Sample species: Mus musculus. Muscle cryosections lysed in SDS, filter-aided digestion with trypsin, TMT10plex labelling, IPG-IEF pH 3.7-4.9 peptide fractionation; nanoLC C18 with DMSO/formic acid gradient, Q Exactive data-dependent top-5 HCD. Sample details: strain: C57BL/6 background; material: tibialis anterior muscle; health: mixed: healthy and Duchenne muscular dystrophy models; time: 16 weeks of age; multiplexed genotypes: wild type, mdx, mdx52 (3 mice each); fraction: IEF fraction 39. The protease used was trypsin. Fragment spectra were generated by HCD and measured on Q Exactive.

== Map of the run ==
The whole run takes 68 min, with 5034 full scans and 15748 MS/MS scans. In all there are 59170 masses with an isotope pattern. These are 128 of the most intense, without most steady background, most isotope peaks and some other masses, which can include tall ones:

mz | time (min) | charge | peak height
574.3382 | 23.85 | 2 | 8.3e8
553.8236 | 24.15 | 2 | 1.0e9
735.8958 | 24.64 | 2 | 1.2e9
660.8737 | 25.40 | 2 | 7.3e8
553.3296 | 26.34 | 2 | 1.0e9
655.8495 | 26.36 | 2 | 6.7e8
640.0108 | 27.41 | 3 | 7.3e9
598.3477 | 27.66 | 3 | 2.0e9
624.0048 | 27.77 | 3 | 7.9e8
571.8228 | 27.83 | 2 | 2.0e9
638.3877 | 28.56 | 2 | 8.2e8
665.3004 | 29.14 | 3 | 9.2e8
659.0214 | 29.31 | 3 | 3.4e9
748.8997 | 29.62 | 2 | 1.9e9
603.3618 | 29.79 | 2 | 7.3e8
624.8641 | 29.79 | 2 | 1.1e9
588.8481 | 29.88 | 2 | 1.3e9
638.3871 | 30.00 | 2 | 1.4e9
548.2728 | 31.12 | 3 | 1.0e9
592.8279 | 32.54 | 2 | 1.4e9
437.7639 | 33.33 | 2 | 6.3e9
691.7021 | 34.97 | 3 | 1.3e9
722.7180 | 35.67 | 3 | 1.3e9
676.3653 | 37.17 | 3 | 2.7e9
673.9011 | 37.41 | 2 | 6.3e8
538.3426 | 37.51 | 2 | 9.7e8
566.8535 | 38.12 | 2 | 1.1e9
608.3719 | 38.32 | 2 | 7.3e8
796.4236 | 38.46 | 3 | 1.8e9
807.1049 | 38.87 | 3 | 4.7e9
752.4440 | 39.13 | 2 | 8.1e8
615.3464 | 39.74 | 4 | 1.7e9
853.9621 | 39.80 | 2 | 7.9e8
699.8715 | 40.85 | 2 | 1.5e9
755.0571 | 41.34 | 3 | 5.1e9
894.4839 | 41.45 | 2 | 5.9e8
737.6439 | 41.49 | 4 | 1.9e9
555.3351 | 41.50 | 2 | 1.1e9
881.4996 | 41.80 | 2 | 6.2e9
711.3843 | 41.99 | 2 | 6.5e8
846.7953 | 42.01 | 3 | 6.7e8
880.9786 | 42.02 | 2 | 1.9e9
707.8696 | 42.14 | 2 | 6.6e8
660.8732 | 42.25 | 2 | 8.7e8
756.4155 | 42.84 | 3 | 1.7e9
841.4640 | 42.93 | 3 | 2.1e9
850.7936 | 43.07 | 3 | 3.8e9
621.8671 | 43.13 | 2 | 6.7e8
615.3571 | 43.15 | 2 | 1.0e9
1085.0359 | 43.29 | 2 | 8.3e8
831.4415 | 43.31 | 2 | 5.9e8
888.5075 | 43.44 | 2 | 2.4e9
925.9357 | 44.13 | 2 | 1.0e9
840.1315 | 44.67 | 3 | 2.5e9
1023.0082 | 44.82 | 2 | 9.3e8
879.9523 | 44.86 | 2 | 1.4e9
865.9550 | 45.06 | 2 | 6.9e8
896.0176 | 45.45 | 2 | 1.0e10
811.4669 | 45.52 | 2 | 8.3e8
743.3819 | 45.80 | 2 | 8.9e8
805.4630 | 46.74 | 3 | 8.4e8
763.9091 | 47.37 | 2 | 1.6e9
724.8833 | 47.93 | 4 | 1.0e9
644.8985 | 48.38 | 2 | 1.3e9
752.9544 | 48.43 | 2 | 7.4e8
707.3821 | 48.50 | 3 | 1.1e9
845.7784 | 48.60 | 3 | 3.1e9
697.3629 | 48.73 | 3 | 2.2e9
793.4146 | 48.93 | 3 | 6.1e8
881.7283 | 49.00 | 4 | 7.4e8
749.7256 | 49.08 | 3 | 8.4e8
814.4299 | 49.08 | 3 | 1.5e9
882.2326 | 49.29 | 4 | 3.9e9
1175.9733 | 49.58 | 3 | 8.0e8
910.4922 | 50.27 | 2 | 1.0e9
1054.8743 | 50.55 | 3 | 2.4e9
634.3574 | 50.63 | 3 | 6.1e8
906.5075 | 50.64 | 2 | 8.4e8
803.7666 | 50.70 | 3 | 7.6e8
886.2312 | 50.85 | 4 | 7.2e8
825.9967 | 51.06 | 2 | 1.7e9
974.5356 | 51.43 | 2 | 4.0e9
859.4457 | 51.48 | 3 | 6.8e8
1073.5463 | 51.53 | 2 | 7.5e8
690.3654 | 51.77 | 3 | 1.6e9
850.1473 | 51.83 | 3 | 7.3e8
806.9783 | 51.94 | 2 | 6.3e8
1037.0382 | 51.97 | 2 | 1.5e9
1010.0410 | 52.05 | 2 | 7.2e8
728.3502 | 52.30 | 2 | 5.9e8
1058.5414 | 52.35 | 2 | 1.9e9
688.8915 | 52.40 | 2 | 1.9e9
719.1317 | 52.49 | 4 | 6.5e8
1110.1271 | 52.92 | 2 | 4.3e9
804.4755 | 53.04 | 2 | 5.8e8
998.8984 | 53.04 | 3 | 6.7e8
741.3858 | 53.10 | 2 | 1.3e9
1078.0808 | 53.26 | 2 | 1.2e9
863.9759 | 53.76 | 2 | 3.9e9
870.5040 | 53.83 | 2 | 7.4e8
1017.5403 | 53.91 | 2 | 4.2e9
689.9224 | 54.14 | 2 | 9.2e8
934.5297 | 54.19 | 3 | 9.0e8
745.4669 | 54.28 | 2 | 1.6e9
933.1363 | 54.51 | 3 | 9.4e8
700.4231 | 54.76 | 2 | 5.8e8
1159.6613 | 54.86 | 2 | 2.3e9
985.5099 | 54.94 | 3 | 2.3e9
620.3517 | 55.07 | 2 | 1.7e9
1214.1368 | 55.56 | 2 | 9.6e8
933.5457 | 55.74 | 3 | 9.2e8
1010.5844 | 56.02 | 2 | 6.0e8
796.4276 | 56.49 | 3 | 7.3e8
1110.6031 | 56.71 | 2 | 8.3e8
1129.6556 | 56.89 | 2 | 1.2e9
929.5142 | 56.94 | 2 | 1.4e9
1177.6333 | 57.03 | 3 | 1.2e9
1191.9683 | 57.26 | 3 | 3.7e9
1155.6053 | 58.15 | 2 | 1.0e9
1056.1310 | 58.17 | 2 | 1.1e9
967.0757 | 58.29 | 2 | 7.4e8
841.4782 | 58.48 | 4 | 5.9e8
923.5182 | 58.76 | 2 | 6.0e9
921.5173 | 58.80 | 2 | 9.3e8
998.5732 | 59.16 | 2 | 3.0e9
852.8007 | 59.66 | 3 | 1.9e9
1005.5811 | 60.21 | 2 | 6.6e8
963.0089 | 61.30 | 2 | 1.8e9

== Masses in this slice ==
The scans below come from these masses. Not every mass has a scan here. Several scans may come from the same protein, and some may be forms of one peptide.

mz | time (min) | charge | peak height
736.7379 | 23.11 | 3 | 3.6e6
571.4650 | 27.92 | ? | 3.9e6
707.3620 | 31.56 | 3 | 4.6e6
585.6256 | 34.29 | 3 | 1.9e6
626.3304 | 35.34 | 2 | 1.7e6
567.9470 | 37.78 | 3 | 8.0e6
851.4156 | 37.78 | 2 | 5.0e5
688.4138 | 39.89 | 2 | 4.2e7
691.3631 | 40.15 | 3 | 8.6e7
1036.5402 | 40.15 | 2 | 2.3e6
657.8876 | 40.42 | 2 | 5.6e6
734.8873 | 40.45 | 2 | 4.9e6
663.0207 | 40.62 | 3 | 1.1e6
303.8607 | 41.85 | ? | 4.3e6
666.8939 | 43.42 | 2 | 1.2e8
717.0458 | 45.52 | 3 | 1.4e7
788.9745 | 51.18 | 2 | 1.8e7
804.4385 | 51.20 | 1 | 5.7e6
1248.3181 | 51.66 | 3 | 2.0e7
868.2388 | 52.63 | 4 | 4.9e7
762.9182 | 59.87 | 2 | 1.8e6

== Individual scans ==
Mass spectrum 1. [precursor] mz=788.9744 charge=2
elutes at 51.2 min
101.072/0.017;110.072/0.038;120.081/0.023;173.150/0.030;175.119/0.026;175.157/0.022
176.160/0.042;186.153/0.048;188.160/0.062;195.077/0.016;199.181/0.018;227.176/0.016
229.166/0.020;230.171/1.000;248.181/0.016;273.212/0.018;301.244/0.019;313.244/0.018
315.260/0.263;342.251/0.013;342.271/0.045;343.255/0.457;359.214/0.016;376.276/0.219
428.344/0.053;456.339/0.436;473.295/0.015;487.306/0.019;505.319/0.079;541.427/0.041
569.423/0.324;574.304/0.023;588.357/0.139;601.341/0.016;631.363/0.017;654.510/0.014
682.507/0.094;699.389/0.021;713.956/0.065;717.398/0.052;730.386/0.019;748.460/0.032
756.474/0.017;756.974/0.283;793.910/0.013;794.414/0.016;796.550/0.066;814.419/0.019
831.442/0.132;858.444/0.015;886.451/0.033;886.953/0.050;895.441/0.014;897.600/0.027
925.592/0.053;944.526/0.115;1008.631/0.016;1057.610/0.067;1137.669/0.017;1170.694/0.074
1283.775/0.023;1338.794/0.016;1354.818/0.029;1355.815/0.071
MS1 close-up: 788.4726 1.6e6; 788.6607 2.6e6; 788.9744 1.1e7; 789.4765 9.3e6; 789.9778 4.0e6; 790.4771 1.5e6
Matched peaks: 199.181 = int(LL-28) | 227.176 = int(LL) | 230.171 = tag ion | 315.260 = a1 | 343.255 = b1 | 376.276 = y1 | 428.344 = a2 | 456.339 = b2 | 487.306 = y2-18 | 505.319 = y2 | 541.427 = a3 | 569.423 = b3 | 588.357 = y3-64 | 654.510 = a4 | 682.507 = b4 | 717.398 = y4-64 | 756.974 = prec-64(2+) | 796.550 = b5 | 831.442 = y5-64 | 895.441 = y5 | 897.600 = a6 | 925.592 = b6 | 944.526 = y6-64 | 1008.631 = b7-64 | 1057.610 = y7-64 | 1137.669 = b8-64 | 1170.694 = y8-64
Top candidate: [+229.1629]-ILLLNEM[+15.9949]EK[+229.1629], probability 99%
From: Glycogen debranching enzyme (Agl, F8VPN4)

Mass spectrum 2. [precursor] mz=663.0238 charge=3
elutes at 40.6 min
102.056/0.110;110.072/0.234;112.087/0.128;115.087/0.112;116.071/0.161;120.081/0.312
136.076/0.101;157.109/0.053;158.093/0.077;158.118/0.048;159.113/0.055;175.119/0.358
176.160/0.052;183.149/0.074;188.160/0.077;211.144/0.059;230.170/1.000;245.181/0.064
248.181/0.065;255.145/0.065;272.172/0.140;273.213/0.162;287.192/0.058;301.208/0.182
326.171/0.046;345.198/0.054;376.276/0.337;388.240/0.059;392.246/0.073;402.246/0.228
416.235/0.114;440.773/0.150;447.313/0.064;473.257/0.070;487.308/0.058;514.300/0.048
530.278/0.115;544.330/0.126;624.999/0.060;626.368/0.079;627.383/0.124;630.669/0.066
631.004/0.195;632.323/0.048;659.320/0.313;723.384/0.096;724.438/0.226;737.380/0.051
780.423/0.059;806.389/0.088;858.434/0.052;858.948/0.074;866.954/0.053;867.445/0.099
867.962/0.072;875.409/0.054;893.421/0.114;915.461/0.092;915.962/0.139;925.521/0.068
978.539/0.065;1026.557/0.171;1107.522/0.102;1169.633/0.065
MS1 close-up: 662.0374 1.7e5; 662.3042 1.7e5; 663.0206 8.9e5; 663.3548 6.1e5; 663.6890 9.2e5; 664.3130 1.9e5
Matched peaks: 102.056 = E immonium | 112.087 = R-17 immonium | 116.071 = y1 | 120.081 = F immonium | 230.170 = tag ion | 255.145 = y2-17 | 272.172 = y2 | 287.192 = b1 | 388.240 = a2 | 416.235 = b2 | 440.773 = y7(2+) | 473.257 = b3 | 514.300 = y4 | 530.278 = b4 | 627.383 = y5 | 659.320 = b5 | 724.438 = y6 | 737.380 = b12(2+) | 806.389 = b6 | 875.409 = b7-18 | 893.421 = b7 | 978.539 = y8-17 | 1107.522 = b9
Top candidate: [+229.1629]-GEGGEFSVDRPIIERP, probability 99%
From: SERPINE1 mRNA-binding protein 1 (Serbp1, Q9CY58)

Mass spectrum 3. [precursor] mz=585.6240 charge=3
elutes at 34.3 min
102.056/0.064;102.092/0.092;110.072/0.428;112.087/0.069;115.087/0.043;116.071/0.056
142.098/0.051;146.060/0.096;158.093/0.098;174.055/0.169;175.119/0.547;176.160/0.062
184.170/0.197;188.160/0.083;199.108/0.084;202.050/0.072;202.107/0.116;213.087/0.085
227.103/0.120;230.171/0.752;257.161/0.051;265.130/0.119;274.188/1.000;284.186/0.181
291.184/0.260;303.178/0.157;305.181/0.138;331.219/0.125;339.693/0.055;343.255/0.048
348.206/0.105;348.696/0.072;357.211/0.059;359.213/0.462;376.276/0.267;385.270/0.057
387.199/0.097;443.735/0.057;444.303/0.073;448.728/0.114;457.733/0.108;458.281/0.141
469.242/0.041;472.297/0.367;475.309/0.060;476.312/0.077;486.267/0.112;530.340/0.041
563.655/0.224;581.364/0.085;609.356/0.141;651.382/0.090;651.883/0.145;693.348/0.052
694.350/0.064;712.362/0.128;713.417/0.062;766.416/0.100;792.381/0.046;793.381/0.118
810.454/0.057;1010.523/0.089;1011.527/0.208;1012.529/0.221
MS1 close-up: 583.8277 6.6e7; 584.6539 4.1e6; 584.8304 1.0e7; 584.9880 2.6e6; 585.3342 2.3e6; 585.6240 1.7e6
Matched peaks: 102.056 = E immonium | 110.072 = H immonium | 112.087 = R-17 immonium | 158.093 = y1-17 | 175.119 = y1 | 199.108 = int(EP-28) | 213.087 = int(PD) | 227.103 = int(EP) | 230.171 = tag ion | 257.161 = y2-17 | 274.188 = y2 | 305.181 = b3(2+) | 331.219 = a1 | 339.693 = b4-18(2+) | 348.696 = b4(2+) | 359.213 = b1 | 444.303 = a2 | 448.728 = b5-18(2+) | 457.733 = b5(2+) | 469.242 = y4-17 | 472.297 = b2 | 486.267 = y4 | 581.364 = a3 | 609.356 = b3 | 694.350 = y6-18 | 712.362 = y6
Top candidate: [+229.1629]-ELHSW[+31.9898]EPEPDVR, probability 90%
From: Protein HGH1 homolog (Hgh1, Q8C3I8)

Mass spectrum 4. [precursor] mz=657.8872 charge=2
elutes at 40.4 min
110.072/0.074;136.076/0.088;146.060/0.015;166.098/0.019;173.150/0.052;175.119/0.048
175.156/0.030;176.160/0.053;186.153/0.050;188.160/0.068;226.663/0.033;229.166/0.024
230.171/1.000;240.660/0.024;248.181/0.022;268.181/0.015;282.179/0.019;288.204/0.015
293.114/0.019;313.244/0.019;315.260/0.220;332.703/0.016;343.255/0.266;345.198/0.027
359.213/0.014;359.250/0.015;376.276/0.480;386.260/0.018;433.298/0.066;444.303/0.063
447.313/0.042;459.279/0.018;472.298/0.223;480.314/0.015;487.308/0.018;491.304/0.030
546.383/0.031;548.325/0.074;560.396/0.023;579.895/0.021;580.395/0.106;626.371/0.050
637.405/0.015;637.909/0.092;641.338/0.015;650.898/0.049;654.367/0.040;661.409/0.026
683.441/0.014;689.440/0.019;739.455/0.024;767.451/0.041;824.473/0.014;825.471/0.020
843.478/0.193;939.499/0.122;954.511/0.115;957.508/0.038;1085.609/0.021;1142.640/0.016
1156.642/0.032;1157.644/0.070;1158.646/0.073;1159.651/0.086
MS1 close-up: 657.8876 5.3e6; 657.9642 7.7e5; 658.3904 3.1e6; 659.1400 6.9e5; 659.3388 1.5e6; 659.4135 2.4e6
Matched peaks: 230.171 = tag ion | 315.260 = a1 | 343.255 = b1 | 359.250 = y1-17 | 376.276 = y1 | 444.303 = a2 | 472.298 = b2 | 491.304 = y2 | 548.325 = y3 | 626.371 = a4 | 654.367 = b4 | 661.409 = y4 | 739.455 = a5 | 767.451 = b5 | 824.473 = b6 | 825.471 = y6-18 | 843.478 = y6 | 939.499 = b7 | 954.511 = y7-18
Top candidate: [+229.1629]-IEE[-18.0106]ALGDK[+229.1629], probability 85%
From: Beta-enolase (Eno3, P21550)

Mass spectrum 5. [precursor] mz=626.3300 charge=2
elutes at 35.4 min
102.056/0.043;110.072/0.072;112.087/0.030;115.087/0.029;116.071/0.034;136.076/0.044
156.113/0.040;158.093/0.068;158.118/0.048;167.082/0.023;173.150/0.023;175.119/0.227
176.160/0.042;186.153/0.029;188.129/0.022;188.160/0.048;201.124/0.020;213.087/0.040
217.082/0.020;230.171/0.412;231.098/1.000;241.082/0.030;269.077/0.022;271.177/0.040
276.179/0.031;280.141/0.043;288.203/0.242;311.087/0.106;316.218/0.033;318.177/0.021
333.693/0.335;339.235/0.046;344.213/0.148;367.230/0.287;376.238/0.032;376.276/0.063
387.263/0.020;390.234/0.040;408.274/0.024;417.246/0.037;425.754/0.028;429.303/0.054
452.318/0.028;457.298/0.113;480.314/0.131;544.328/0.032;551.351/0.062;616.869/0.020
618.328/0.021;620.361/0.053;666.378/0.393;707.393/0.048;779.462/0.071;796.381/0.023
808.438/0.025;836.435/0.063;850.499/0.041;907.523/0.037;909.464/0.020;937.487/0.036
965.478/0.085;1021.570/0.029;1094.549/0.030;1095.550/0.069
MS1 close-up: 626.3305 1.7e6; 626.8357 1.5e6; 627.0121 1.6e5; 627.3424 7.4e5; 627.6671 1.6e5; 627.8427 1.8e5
Matched peaks: 110.072 = H immonium | 213.087 = y2-18 | 230.171 = tag ion | 231.098 = y2 | 339.235 = a1 | 367.230 = b1 | 390.234 = b5(2+) | 425.754 = b6(2+) | 452.318 = a2 | 480.314 = b2 | 551.351 = b3 | 666.378 = b4 | 779.462 = b5 | 850.499 = b6 | 907.523 = b7 | 1021.570 = b8
Top candidate: [+229.1629]-HIADLAGNPD, probability 99%
From: Beta-enolase (Eno3, P21550)

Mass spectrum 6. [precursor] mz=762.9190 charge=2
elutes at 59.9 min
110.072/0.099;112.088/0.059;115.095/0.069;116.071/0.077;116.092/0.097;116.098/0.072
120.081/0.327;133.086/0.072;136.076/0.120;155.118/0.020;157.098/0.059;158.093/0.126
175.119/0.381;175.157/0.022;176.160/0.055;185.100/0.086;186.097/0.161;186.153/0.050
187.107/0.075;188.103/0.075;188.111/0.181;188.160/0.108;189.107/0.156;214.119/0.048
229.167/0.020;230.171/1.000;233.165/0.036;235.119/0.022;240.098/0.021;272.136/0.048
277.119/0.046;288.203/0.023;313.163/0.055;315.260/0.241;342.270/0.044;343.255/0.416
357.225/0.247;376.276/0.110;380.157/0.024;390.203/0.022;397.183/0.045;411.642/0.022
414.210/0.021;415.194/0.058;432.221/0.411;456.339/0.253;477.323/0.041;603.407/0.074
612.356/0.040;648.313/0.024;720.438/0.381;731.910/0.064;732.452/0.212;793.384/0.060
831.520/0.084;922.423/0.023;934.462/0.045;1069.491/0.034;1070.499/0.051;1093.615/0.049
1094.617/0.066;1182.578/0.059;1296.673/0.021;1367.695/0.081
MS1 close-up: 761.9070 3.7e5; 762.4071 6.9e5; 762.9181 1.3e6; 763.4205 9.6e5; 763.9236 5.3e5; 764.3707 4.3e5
Matched peaks: 112.088 = R-17 immonium | 120.081 = F immonium | 158.093 = y1-17 | 175.119 = y1 | 230.171 = tag ion | 272.136 = y2-17 | 277.119 = int(FE) | 315.260 = a1 | 343.255 = b1 | 390.203 = int(LFE) | 414.210 = y3-18 | 415.194 = y3-17 | 432.221 = y3 | 456.339 = b2 | 603.407 = b3 | 732.452 = b4 | 793.384 = y6 | 831.520 = b5 | 922.423 = y7 | 1069.491 = y8 | 1093.615 = b7 | 1094.617 = b7+i | 1182.578 = y9
Top candidate: [+229.1629]-ILFEVFDE[+14.0157]NR, probability 85%
From: E3 ubiquitin-protein ligase NEDD4 (Nedd4, P46935) (or a close relative)

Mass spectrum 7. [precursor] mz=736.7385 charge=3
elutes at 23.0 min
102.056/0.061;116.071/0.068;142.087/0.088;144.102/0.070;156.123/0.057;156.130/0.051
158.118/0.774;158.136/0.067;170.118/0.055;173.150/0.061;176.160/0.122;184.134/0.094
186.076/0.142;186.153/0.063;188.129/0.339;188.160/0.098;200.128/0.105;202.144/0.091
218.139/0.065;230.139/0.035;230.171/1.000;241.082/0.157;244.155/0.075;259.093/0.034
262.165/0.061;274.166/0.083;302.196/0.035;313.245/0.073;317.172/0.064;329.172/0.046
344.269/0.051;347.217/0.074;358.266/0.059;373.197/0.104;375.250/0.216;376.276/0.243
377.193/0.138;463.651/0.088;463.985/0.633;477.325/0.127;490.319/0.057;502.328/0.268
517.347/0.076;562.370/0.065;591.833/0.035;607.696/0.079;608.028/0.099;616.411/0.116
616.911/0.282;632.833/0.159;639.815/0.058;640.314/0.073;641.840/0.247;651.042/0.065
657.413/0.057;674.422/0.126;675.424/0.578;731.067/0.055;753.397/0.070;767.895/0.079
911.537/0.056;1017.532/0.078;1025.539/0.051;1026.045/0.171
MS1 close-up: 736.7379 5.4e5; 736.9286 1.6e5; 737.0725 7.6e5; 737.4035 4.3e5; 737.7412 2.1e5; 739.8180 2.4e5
Matched peaks: 102.056 = a1 | 230.171 = tag ion | 241.082 = b2-18 | 259.093 = b2 | 358.266 = y1-18 | 376.276 = y1 | 477.325 = y2 | 607.696 = y10(3+) | 608.028 = y10(3+)+i | 657.413 = y4-18 | 675.424 = y4 | 731.067 = prec-17(3+)
Top candidate: [+42.0106]-SEESNDDK[+229.1629]K[+229.1629]PTTK[+229.1629], probability 90%
From: Polyribonucleotide 5'-hydroxyl-kinase Clp1 (Clp1, Q99LI9)

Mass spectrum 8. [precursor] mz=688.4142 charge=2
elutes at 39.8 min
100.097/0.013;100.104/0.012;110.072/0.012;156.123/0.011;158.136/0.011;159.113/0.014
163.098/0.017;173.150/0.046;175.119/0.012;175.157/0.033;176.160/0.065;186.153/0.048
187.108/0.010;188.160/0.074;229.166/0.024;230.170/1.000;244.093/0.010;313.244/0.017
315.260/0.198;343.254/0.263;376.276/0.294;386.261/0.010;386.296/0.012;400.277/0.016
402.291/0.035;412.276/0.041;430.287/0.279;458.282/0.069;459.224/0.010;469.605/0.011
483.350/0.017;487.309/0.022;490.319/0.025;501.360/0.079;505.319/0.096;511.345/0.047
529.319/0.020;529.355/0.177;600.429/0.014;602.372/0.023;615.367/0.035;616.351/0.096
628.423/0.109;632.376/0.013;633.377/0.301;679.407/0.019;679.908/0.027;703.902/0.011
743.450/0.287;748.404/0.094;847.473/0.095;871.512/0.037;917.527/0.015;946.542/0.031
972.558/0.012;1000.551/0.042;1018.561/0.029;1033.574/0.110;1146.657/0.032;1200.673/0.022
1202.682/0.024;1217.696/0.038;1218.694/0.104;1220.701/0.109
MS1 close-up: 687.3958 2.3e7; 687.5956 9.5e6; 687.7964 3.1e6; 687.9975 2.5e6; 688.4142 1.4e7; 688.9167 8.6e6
Matched peaks: 159.113 = int(SV-28) | 187.108 = int(SV) | 230.170 = tag ion | 244.093 = int(DQ) | 315.260 = a1 | 343.254 = b1 | 376.276 = y1 | 402.291 = a2 | 412.276 = b2-18 | 430.287 = b2 | 487.309 = y2-18 | 501.360 = a3 | 505.319 = y2 | 511.345 = b3-18 | 529.355 = b3 | 600.429 = a4 | 615.367 = y3-18 | 616.351 = y3-17 | 628.423 = b4 | 633.377 = y3 | 679.407 = prec-18(2+) | 679.908 = prec-17(2+) | 743.450 = b5 | 748.404 = y4 | 847.473 = y5 | 871.512 = b6 | 946.542 = y6 | 972.558 = a7 | 1000.551 = b7 | 1033.574 = y7
Top candidate: [+229.1629]-LSVVDQEK[+229.1629], probability 99%
From: Beta-enolase (Eno3, P21550)

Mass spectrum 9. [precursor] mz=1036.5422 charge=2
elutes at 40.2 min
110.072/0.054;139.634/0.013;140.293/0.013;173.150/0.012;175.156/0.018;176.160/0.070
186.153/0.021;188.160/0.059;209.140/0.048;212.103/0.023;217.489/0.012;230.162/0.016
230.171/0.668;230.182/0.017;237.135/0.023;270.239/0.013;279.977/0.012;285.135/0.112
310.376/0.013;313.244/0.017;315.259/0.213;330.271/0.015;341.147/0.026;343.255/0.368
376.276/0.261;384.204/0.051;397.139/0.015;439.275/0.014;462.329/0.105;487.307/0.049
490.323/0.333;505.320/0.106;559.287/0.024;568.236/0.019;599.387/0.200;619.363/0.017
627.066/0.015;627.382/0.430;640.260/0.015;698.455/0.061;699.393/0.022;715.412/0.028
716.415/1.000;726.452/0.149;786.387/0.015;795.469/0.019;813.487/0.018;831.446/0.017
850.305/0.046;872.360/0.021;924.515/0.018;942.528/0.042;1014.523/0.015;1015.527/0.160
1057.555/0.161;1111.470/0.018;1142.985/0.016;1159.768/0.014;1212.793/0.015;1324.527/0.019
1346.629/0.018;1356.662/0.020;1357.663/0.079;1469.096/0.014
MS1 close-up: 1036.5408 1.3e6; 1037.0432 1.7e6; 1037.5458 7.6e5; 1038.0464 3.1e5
Matched peaks: 110.072 = H immonium | 209.140 = int(HV-28) | 212.103 = int(PN) | 230.171 = tag ion | 237.135 = int(HV) | 285.135 = int(FH) | 315.259 = a1 | 341.147 = int(PNE) | 343.255 = b1 | 376.276 = y1 | 384.204 = int(FHV) | 462.329 = a2 | 487.307 = y2-18 | 490.323 = b2 | 505.320 = y2 | 599.387 = a3 | 619.363 = y3 | 627.382 = b3 | 640.260 = int(PSDPNE) | 698.455 = a4 | 699.393 = y4-17 | 716.415 = y4 | 726.452 = b4 | 795.469 = b5-18 | 813.487 = b5 | 831.446 = y5 | 924.515 = b6-18 | 942.528 = b6 | 1015.527 = y7 | 1057.555 = b7 | 1346.629 = y10 | 1356.662 = b10
Top candidate: [+229.1629]-LFHVSEDPSDPNEK[+229.1629], probability 99%
From: Glycogen debranching enzyme (Agl, F8VPN4)

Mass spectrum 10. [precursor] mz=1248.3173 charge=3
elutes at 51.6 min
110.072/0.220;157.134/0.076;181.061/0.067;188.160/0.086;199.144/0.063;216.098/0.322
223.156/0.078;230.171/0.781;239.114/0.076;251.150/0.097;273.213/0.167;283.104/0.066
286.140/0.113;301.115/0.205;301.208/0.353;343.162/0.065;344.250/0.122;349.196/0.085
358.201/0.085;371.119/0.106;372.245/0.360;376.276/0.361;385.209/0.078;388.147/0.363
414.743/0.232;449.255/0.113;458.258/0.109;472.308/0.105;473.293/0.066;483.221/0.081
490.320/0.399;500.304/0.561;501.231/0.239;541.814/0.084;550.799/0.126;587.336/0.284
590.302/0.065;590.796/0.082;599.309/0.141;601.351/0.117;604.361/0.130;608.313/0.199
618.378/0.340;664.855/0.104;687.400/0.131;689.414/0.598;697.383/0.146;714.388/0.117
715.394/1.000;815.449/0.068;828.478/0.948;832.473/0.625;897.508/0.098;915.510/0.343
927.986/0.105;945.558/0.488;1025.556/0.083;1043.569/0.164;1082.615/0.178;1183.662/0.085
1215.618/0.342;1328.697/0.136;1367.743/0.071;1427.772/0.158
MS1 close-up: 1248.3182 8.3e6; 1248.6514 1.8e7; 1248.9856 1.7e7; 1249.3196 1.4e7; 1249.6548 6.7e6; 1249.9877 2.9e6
Matched peaks: 110.072 = H immonium | 199.144 = int(VV) | 216.098 = int(QS) | 223.156 = int(HL-28) | 230.171 = tag ion | 239.114 = int(TH) | 251.150 = int(HL) | 273.213 = a1 | 286.140 = int(GDL) | 301.115 = int(QGD) | 301.208 = b1 | 343.162 = int(E[+14.0157]AQ) | 344.250 = a2 | 372.245 = b2 | 376.276 = y1 | 385.209 = int(GDLV) | 388.147 = int(SQGD) | 472.308 = a3 | 473.293 = y2-17 | 490.320 = y2 | 500.304 = b3 | 541.814 = y7(2+) | 587.336 = b4 | 601.351 = y3-17 | 618.378 = y3 | 687.400 = a5 | 689.414 = y4 | 697.383 = b5-18 | 715.394 = b5 | 815.449 = y5-17 | 828.478 = b6 | 832.473 = y5 | 897.508 = b7-18 | 915.510 = b7 | 945.558 = y6 | 1025.556 = b8-18 | 1043.569 = b8 | 1082.615 = y7 | 1183.662 = y8 | 1215.618 = b10 | 1328.697 = b11 | 1367.743 = y10-64 | 1427.772 = b12
Top candidate: [+229.1629]-AAQSQLSQGDLVVAIDGVNTDTM[+15.9949]THLE[+14.0157]AQNK[+229.1629], probability 90%
From: Isoform 2 of LIM domain-binding protein 3 (Ldb3, Q9JKS4-2) (or a close relative)

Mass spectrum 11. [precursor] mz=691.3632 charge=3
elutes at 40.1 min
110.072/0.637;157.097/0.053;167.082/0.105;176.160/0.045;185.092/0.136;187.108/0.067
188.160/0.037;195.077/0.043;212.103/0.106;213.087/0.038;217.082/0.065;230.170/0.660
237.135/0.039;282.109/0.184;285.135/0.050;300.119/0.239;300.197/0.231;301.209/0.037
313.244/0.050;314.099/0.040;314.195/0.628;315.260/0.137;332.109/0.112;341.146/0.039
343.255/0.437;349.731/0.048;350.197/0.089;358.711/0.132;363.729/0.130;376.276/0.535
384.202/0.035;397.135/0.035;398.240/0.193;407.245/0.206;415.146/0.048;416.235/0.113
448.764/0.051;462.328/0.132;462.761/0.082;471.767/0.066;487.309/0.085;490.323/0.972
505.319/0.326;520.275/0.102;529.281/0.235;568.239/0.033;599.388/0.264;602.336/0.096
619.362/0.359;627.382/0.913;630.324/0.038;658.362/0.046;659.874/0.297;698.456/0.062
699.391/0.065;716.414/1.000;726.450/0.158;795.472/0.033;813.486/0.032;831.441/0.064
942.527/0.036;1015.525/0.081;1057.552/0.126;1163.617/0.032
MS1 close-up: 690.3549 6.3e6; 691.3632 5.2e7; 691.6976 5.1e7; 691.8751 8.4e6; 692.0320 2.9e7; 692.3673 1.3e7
The same neutral mass as scan 9, in a different charge state and at about the same time. Shared peaks include scan 9's b6, b7, y1, y2, y3, y4, y5 and y7.
Matched peaks: 110.072 = H immonium | 157.097 = int(PS-28) | 167.082 = int(PS-18) | 185.092 = int(PS) | 187.108 = int(VS) | 212.103 = int(PN) | 213.087 = int(DP) | 217.082 = int(SE) | 230.170 = tag ion | 237.135 = int(HV) | 282.109 = int(DPS-18) | 285.135 = int(FH) | 300.119 = int(DPS) | 314.099 = int(SED-18) | 314.195 = b3(2+) | 315.260 = a1 | 332.109 = int(SED) | 341.146 = int(PNE) | 343.255 = b1 | 350.197 = y4-17(2+) | 358.711 = y4(2+) | 363.729 = b4(2+) | 376.276 = y1 | 384.202 = int(FHV) | 398.240 = b5-18(2+) | 407.245 = b5(2+) | 415.146 = int(DPSD) | 462.328 = a2 | 462.761 = b6-18(2+) | 471.767 = b6(2+) | 487.309 = y2-18 | 490.323 = b2 | 505.319 = y2 | 520.275 = b7-18(2+) | 529.281 = b7(2+) | 599.388 = a3 | 602.336 = y3-17 | 619.362 = y3 | 627.382 = b3 | 698.456 = a4 | 699.391 = y4-17 | 716.414 = y4 | 726.450 = b4 | 795.472 = b5-18 | 813.486 = b5 | 831.441 = y5 | 942.527 = b6 | 1015.525 = y7 | 1057.552 = b7
Top candidate: [+229.1629]-LFHVSEDPSDPNEK[+229.1629], probability 99%
From: Glycogen debranching enzyme (Agl, F8VPN4)

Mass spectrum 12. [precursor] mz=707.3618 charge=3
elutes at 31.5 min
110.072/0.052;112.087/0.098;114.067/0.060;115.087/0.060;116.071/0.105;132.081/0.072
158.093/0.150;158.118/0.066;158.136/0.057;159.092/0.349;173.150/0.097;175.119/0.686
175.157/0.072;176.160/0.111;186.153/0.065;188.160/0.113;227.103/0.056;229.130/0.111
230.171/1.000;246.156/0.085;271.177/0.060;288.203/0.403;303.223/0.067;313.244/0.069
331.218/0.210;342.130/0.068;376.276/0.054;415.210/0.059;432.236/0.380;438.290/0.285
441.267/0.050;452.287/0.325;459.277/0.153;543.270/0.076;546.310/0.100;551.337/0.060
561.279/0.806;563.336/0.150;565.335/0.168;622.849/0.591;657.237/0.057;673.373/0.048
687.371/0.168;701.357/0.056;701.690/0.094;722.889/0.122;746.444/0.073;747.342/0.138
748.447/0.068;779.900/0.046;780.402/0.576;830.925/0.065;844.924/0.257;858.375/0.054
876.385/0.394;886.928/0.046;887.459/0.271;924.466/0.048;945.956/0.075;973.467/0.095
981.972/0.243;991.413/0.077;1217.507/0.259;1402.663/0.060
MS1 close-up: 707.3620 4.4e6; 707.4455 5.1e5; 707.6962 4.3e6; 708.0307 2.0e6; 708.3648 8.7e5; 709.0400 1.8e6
Matched peaks: 112.087 = R-17 immonium | 158.093 = y1-17 | 159.092 = W immonium | 175.119 = y1 | 227.103 = int(PE) | 229.130 = y2-17 | 230.171 = tag ion | 246.156 = y2 | 303.223 = a1 | 331.218 = b1 | 342.130 = int(PED) | 415.210 = y3-17 | 432.236 = y3 | 441.267 = b2-18 | 452.287 = b4(2+) | 459.277 = b2 | 543.270 = y4-18 | 546.310 = b3 | 561.279 = y4 | 565.335 = b6(2+) | 622.849 = b7(2+) | 657.237 = int(PEDEAD) | 687.371 = b8(2+) | 701.357 = prec-18(3+) | 701.690 = prec-17(3+) | 722.889 = b9(2+) | 747.342 = y6 | 780.402 = b10(2+) | 844.924 = b11(2+) | 858.375 = y7-18 | 876.385 = y7 | 991.413 = y8 | 1217.507 = y10
Top candidate: [+229.1629]-TQSK[+229.1629]PEDEADEWAR, probability 99%
From: Isoform 2 of LIM domain-binding protein 3 (Ldb3, Q9JKS4-2) (or a close relative)

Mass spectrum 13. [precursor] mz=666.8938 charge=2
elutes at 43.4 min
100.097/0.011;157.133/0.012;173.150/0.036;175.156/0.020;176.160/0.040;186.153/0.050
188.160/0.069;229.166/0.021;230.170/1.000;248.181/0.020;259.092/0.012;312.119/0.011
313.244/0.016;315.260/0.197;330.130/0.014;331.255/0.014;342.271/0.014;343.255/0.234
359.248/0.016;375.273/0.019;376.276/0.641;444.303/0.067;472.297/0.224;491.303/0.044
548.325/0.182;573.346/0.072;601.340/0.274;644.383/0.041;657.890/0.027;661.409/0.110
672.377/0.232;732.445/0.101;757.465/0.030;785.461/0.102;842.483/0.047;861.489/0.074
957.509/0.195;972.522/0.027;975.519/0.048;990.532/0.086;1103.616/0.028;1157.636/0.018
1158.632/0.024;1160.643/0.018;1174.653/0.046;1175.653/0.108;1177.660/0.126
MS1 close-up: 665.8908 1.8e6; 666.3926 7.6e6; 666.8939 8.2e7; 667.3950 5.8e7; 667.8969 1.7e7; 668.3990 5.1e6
Relative to scan 4, this peptide measures about 18.01 Da heavier. The peaks in common include scan 4's b1, b2, y1, y2, y3 and y4. Moved by the same mass: scan 4's b4 to 672.377, b5 to 785.461, b6 to 842.483, b7 to 957.509, y6 to 861.489.
Matched peaks: 230.170 = tag ion | 259.092 = int(EE) | 312.119 = int(EEA-18) | 315.260 = a1 | 330.130 = int(EEA) | 343.255 = b1 | 359.248 = y1-17 | 376.276 = y1 | 444.303 = a2 | 472.297 = b2 | 491.303 = y2 | 548.325 = y3 | 573.346 = a3 | 601.340 = b3 | 644.383 = y4-17 | 657.890 = prec-18(2+) | 661.409 = y4 | 672.377 = b4 | 732.445 = y5 | 757.465 = a5 | 785.461 = b5 | 842.483 = b6 | 861.489 = y6 | 957.509 = b7 | 972.522 = y7-18 | 990.532 = y7
Top candidate: [+229.1629]-IEEALGDK[+229.1629], probability 99%
From: Beta-enolase (Eno3, P21550)

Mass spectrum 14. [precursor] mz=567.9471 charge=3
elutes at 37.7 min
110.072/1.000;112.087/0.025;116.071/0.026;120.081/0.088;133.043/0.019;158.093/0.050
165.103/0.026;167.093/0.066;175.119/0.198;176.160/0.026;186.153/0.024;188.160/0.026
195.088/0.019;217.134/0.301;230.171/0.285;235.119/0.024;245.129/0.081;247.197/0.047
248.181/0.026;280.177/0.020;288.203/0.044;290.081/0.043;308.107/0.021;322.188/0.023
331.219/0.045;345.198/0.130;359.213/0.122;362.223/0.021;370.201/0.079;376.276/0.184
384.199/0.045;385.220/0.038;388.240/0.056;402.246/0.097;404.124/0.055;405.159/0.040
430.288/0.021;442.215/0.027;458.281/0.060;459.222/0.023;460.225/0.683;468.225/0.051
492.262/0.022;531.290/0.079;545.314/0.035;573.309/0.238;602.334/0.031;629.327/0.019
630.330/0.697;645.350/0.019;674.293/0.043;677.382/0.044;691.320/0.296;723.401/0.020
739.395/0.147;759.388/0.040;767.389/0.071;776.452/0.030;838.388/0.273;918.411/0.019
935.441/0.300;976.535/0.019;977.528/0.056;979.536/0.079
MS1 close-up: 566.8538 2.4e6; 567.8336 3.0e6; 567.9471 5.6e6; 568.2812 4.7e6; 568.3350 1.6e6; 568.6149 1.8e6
Matched peaks: 110.072 = H immonium | 112.087 = R-17 immonium | 120.081 = F immonium | 133.043 = C(cam) immonium | 158.093 = y1-17 | 167.093 = int(GH-28) | 175.119 = y1 | 195.088 = int(GH) | 217.134 = int(PF-28) | 230.171 = tag ion | 235.119 = int(HP) | 245.129 = int(PF) | 288.203 = y2 | 290.081 = int(C[+57.0215]E) | 308.107 = int(FC[+57.0215]) | 345.198 = b1 | 384.199 = b5(2+) | 385.220 = y3-17 | 402.246 = y3 | 404.124 = int(C[+57.0215]EN) | 405.159 = int(PFC[+57.0215]) | 442.215 = b2-18 | 459.222 = y7-18(2+) | 460.225 = b2 | 468.225 = y7(2+) | 531.290 = y4 | 545.314 = a3 | 573.309 = b3 | 602.334 = a4 | 630.330 = b4 | 674.293 = y5-17 | 691.320 = y5 | 739.395 = a5 | 767.389 = b5 | 838.388 = y6 | 918.411 = y7-17 | 935.441 = y7
Top candidate: [+229.1629]-N[+0.9840]DLGHPFC[+57.0215]ENLR, probability 99%
From: Glycogen debranching enzyme (Agl, F8VPN4)

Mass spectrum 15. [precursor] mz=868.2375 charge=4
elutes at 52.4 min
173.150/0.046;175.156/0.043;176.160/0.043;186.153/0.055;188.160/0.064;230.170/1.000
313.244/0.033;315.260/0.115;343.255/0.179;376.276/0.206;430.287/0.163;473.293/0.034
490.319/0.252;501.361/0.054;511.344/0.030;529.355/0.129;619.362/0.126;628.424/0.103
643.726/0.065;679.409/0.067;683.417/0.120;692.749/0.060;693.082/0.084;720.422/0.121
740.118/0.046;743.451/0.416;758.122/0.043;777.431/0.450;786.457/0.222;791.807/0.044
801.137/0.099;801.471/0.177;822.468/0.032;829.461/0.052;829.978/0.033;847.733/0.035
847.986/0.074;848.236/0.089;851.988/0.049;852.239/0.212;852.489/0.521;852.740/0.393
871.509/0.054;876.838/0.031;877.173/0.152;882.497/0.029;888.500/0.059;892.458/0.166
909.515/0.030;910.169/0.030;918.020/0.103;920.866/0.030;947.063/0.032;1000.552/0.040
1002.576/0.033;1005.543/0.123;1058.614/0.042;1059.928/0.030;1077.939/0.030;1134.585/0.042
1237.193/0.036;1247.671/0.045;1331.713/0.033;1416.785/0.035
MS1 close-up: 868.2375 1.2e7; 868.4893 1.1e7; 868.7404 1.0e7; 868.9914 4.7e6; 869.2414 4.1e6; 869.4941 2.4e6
Relative to scan 8, this peptide measures about 2094.11 Da heavier. The peaks in common include that scan's b1, b2, b3, b4, b5, b6, b7 and y1.
Matched peaks: 230.170 = tag ion | 315.260 = a1 | 343.255 = b1 | 376.276 = y1 | 430.287 = b2 | 473.293 = y2-17 | 490.319 = y2 | 501.361 = a3 | 511.344 = b3-18 | 529.355 = b3 | 619.362 = y3 | 628.424 = b4 | 643.726 = b11(3+) | 679.409 = b8(2+) | 692.749 = b12(3+) | 693.082 = b12(3+)+i | 743.451 = b5 | 777.431 = y5 | 786.457 = b10(2+) | 822.468 = b15(3+) | 852.239 = prec-64(4+) | 852.489 = prec-64(4+)+i | 852.740 = prec-64(4+)+2i | 871.509 = b6 | 892.458 = y6 | 1000.552 = b7 | 1005.543 = y7 | 1134.585 = y8 | 1247.671 = y9
Top candidate: [+229.1629]-LSVVDQEK[+229.1629]VDK[+229.1629]FM[+15.9949]IELDGTENK[+229.1629], probability 99%
From: Beta-enolase (Eno3, P21550)

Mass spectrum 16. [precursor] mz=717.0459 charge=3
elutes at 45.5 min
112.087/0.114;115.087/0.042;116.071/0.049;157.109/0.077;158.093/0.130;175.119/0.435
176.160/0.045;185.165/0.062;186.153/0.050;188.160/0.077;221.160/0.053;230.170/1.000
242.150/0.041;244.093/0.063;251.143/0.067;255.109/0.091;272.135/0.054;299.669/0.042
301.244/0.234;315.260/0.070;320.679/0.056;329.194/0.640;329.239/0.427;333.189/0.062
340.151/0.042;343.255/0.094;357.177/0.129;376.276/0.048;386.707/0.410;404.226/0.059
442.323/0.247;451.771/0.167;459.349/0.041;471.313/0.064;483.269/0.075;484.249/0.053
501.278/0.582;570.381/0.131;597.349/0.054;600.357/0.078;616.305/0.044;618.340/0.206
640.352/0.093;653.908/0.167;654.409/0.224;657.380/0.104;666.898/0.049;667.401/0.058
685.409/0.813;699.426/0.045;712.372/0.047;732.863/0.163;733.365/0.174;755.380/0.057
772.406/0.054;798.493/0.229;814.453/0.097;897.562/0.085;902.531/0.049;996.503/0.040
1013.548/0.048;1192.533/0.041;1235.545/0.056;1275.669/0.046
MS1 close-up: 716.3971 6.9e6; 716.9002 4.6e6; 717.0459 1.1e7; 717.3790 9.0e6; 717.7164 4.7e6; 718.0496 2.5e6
Matched peaks: 112.087 = R-17 immonium | 157.109 = y1-18 | 158.093 = y1-17 | 175.119 = y1 | 230.170 = tag ion | 242.150 = int(LQ) | 244.093 = int(QD) | 251.143 = y5(2+) | 272.135 = int(DR) | 301.244 = a1 | 320.679 = y6-17(2+) | 329.194 = y6(2+) | 329.239 = b1 | 333.189 = y3 | 357.177 = int(LQD) | 386.707 = y7(2+) | 404.226 = y4 | 442.323 = b2 | 483.269 = y5-18 | 484.249 = y5-17 | 501.278 = y5 | 570.381 = b3 | 640.352 = y6-17 | 657.380 = y6 | 667.401 = b4-18 | 685.409 = b4 | 732.863 = y14(2+) | 733.365 = y14(2+)+i | 755.380 = y7-17 | 772.406 = y7 | 798.493 = b5 | 897.562 = b6 | 1235.545 = y12-17
Top candidate: [+229.1629]-VLQDLVNDGPD[-18.0106]DRPAGTR, probability 45%; or [+229.1629]-VLQDLVND[-18.0106]GPDDRPAGTR, probability 45%
The peaks do not settle the modification site.
From: PDZ and LIM domain protein 3 (Pdlim3, O70209)

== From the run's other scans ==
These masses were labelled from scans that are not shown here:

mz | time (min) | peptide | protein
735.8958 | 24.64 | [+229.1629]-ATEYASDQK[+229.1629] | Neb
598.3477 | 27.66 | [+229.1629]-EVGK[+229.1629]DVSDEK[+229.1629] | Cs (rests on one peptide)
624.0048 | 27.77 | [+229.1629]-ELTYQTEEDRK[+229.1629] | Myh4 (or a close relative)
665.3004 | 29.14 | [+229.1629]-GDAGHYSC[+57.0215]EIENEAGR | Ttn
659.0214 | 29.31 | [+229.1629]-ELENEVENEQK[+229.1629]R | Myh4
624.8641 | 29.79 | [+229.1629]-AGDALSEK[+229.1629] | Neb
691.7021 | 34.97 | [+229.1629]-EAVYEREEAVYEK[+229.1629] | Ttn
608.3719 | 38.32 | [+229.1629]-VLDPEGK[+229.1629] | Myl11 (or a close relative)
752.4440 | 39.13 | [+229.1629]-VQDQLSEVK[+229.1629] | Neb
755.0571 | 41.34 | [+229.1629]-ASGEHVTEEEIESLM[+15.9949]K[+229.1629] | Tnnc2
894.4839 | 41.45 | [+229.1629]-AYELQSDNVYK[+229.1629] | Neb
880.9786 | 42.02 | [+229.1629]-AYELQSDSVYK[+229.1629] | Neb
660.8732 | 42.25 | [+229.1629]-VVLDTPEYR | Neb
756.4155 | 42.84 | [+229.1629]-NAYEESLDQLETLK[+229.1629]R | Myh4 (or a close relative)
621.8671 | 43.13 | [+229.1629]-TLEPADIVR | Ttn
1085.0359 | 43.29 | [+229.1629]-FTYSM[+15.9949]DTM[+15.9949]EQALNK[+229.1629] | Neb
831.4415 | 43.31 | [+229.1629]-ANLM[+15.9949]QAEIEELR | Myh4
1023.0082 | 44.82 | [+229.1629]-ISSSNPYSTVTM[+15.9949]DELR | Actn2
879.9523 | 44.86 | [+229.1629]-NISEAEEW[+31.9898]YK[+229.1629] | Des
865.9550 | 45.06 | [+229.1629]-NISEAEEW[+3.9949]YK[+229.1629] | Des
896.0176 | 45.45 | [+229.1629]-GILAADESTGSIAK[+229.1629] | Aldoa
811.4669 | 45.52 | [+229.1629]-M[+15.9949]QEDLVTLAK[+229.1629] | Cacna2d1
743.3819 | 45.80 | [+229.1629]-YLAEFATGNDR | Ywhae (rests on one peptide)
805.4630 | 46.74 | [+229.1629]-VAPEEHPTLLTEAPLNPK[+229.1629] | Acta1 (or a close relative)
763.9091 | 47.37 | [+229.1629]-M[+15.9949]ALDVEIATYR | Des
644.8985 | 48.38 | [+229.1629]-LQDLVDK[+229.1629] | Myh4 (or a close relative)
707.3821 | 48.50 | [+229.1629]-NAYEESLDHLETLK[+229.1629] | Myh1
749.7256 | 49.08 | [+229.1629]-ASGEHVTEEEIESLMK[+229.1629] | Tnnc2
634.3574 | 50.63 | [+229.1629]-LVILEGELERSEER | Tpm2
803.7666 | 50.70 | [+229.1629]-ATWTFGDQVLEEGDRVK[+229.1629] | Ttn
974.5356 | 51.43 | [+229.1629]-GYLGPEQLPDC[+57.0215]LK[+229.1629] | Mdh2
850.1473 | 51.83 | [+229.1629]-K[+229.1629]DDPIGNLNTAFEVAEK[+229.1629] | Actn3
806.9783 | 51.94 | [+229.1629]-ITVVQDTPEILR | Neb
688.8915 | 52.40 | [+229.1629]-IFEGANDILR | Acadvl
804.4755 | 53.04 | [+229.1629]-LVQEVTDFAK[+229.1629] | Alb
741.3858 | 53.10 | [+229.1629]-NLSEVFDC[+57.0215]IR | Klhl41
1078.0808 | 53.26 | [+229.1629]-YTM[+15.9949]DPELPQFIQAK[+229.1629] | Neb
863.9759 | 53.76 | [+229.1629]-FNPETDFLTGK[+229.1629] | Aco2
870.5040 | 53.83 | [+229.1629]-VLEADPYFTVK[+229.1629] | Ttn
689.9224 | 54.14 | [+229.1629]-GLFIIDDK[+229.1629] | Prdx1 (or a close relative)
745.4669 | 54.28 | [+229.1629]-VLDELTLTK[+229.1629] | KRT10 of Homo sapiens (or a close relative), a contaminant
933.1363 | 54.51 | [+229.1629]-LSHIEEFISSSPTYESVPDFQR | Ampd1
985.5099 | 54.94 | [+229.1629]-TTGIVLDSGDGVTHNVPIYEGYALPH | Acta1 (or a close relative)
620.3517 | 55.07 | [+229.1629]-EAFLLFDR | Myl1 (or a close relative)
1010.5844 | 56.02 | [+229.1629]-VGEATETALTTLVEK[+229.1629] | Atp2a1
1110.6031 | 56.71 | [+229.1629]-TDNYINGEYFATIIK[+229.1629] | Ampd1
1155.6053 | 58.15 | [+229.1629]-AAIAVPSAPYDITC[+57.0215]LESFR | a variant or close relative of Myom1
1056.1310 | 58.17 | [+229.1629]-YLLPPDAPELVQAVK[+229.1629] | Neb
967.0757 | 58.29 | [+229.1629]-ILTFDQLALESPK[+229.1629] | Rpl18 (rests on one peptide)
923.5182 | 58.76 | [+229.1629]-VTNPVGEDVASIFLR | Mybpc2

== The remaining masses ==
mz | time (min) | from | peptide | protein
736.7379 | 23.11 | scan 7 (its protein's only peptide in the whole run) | [+42.0106]-SEESNDDK[+229.1629]K[+229.1629]PTTK[+229.1629] | Clp1 (rests on one peptide)
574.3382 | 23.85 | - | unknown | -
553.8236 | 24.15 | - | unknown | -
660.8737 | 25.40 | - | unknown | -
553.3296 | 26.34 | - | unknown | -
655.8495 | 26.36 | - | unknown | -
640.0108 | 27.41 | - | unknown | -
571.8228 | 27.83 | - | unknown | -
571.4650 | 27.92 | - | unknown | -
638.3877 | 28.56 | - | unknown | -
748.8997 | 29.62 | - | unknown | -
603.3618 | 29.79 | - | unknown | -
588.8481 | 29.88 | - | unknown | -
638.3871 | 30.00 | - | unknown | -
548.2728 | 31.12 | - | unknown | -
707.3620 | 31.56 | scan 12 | [+229.1629]-TQSK[+229.1629]PEDEADEWAR | Ldb3 (or a close relative)
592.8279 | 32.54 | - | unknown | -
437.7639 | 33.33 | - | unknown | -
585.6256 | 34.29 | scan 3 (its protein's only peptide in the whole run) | [+229.1629]-ELHSW[+31.9898]EPEPDVR | Hgh1 (rests on one peptide)
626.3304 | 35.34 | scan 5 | [+229.1629]-HIADLAGNPD | Eno3
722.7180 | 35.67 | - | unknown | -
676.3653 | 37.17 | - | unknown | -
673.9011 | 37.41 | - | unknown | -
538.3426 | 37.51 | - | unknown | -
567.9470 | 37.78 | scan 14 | [+229.1629]-N[+0.9840]DLGHPFC[+57.0215]ENLR | Agl
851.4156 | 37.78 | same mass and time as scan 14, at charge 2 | [+229.1629]-N[+0.9840]DLGHPFC[+57.0215]ENLR | Agl
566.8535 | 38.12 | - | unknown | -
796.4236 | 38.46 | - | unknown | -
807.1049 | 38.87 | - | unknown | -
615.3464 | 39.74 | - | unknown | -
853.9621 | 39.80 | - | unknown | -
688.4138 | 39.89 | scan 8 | [+229.1629]-LSVVDQEK[+229.1629] | Eno3
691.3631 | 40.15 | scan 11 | [+229.1629]-LFHVSEDPSDPNEK[+229.1629] | Agl
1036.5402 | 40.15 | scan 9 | [+229.1629]-LFHVSEDPSDPNEK[+229.1629] | Agl
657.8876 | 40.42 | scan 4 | [+229.1629]-IEE[-18.0106]ALGDK[+229.1629] | Eno3
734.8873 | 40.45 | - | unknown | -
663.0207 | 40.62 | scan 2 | [+229.1629]-GEGGEFSVDRPIIERP | Serbp1
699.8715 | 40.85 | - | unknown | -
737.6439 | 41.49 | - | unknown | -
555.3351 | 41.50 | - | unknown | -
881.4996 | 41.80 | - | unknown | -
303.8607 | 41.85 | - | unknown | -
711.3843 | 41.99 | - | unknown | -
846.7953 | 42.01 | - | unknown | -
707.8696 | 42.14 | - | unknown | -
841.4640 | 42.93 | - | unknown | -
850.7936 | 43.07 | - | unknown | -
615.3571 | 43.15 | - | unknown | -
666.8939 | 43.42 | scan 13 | [+229.1629]-IEEALGDK[+229.1629] | Eno3
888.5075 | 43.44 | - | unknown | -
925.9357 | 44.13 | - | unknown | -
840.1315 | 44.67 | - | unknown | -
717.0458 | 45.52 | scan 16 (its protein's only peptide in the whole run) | [+229.1629]-VLQDLVNDGPD[-18.0106]DRPAGTR (site uncertain) | Pdlim3 (rests on one peptide)
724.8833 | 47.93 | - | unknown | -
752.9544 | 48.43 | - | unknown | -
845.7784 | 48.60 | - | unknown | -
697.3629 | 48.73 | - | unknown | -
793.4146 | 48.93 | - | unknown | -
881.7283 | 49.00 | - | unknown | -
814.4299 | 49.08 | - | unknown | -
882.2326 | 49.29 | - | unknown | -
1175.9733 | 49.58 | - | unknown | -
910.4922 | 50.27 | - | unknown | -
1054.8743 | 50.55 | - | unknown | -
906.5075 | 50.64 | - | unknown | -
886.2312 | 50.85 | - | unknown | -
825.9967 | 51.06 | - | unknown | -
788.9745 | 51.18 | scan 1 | [+229.1629]-ILLLNEM[+15.9949]EK[+229.1629] | Agl
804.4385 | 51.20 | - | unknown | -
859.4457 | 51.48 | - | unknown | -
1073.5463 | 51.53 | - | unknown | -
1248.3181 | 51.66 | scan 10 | [+229.1629]-AAQSQLSQGDLVVAIDGVNTDTM[+15.9949]THLE[+14.0157]AQNK[+229.1629] | Ldb3 (or a close relative)
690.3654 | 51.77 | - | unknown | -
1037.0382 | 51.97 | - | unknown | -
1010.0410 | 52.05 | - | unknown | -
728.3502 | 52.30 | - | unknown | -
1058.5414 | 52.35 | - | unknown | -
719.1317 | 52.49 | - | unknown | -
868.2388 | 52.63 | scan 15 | [+229.1629]-LSVVDQEK[+229.1629]VDK[+229.1629]FM[+15.9949]IELDGTENK[+229.1629] | Eno3
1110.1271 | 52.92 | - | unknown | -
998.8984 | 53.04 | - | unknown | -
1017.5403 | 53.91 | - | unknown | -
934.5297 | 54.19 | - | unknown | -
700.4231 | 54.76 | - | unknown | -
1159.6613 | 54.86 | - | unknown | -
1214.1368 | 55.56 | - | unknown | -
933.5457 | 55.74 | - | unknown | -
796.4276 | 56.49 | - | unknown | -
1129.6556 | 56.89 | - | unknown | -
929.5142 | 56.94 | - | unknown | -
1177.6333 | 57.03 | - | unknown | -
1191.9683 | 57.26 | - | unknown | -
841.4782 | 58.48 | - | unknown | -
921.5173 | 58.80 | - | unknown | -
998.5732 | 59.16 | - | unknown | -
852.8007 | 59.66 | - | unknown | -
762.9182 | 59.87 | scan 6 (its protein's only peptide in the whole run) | [+229.1629]-ILFEVFDE[+14.0157]NR | Nedd4 (or a close relative) (rests on one peptide)
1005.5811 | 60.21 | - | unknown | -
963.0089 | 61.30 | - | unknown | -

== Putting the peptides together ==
- Scans 1, 9, 11 and 14: 3 peptides of Glycogen debranching enzyme (Agl, F8VPN4). These scans cover residues 9-17, 950-961 and 1338-1351 of its 1532 residues.
- Scans 4, 5, 8, 13 and 15: 4 peptides of Beta-enolase (Eno3, P21550). These scans cover residues 82-103, 133-142 and 413-420 of its 434 residues.
- Scans 10 and 12: 2 peptides of Isoform 2 of LIM domain-binding protein 3 (Ldb3, Q9JKS4-2). These scans cover residues 38-68 and 210-223 of its 684 residues. Each could also come from a close relative.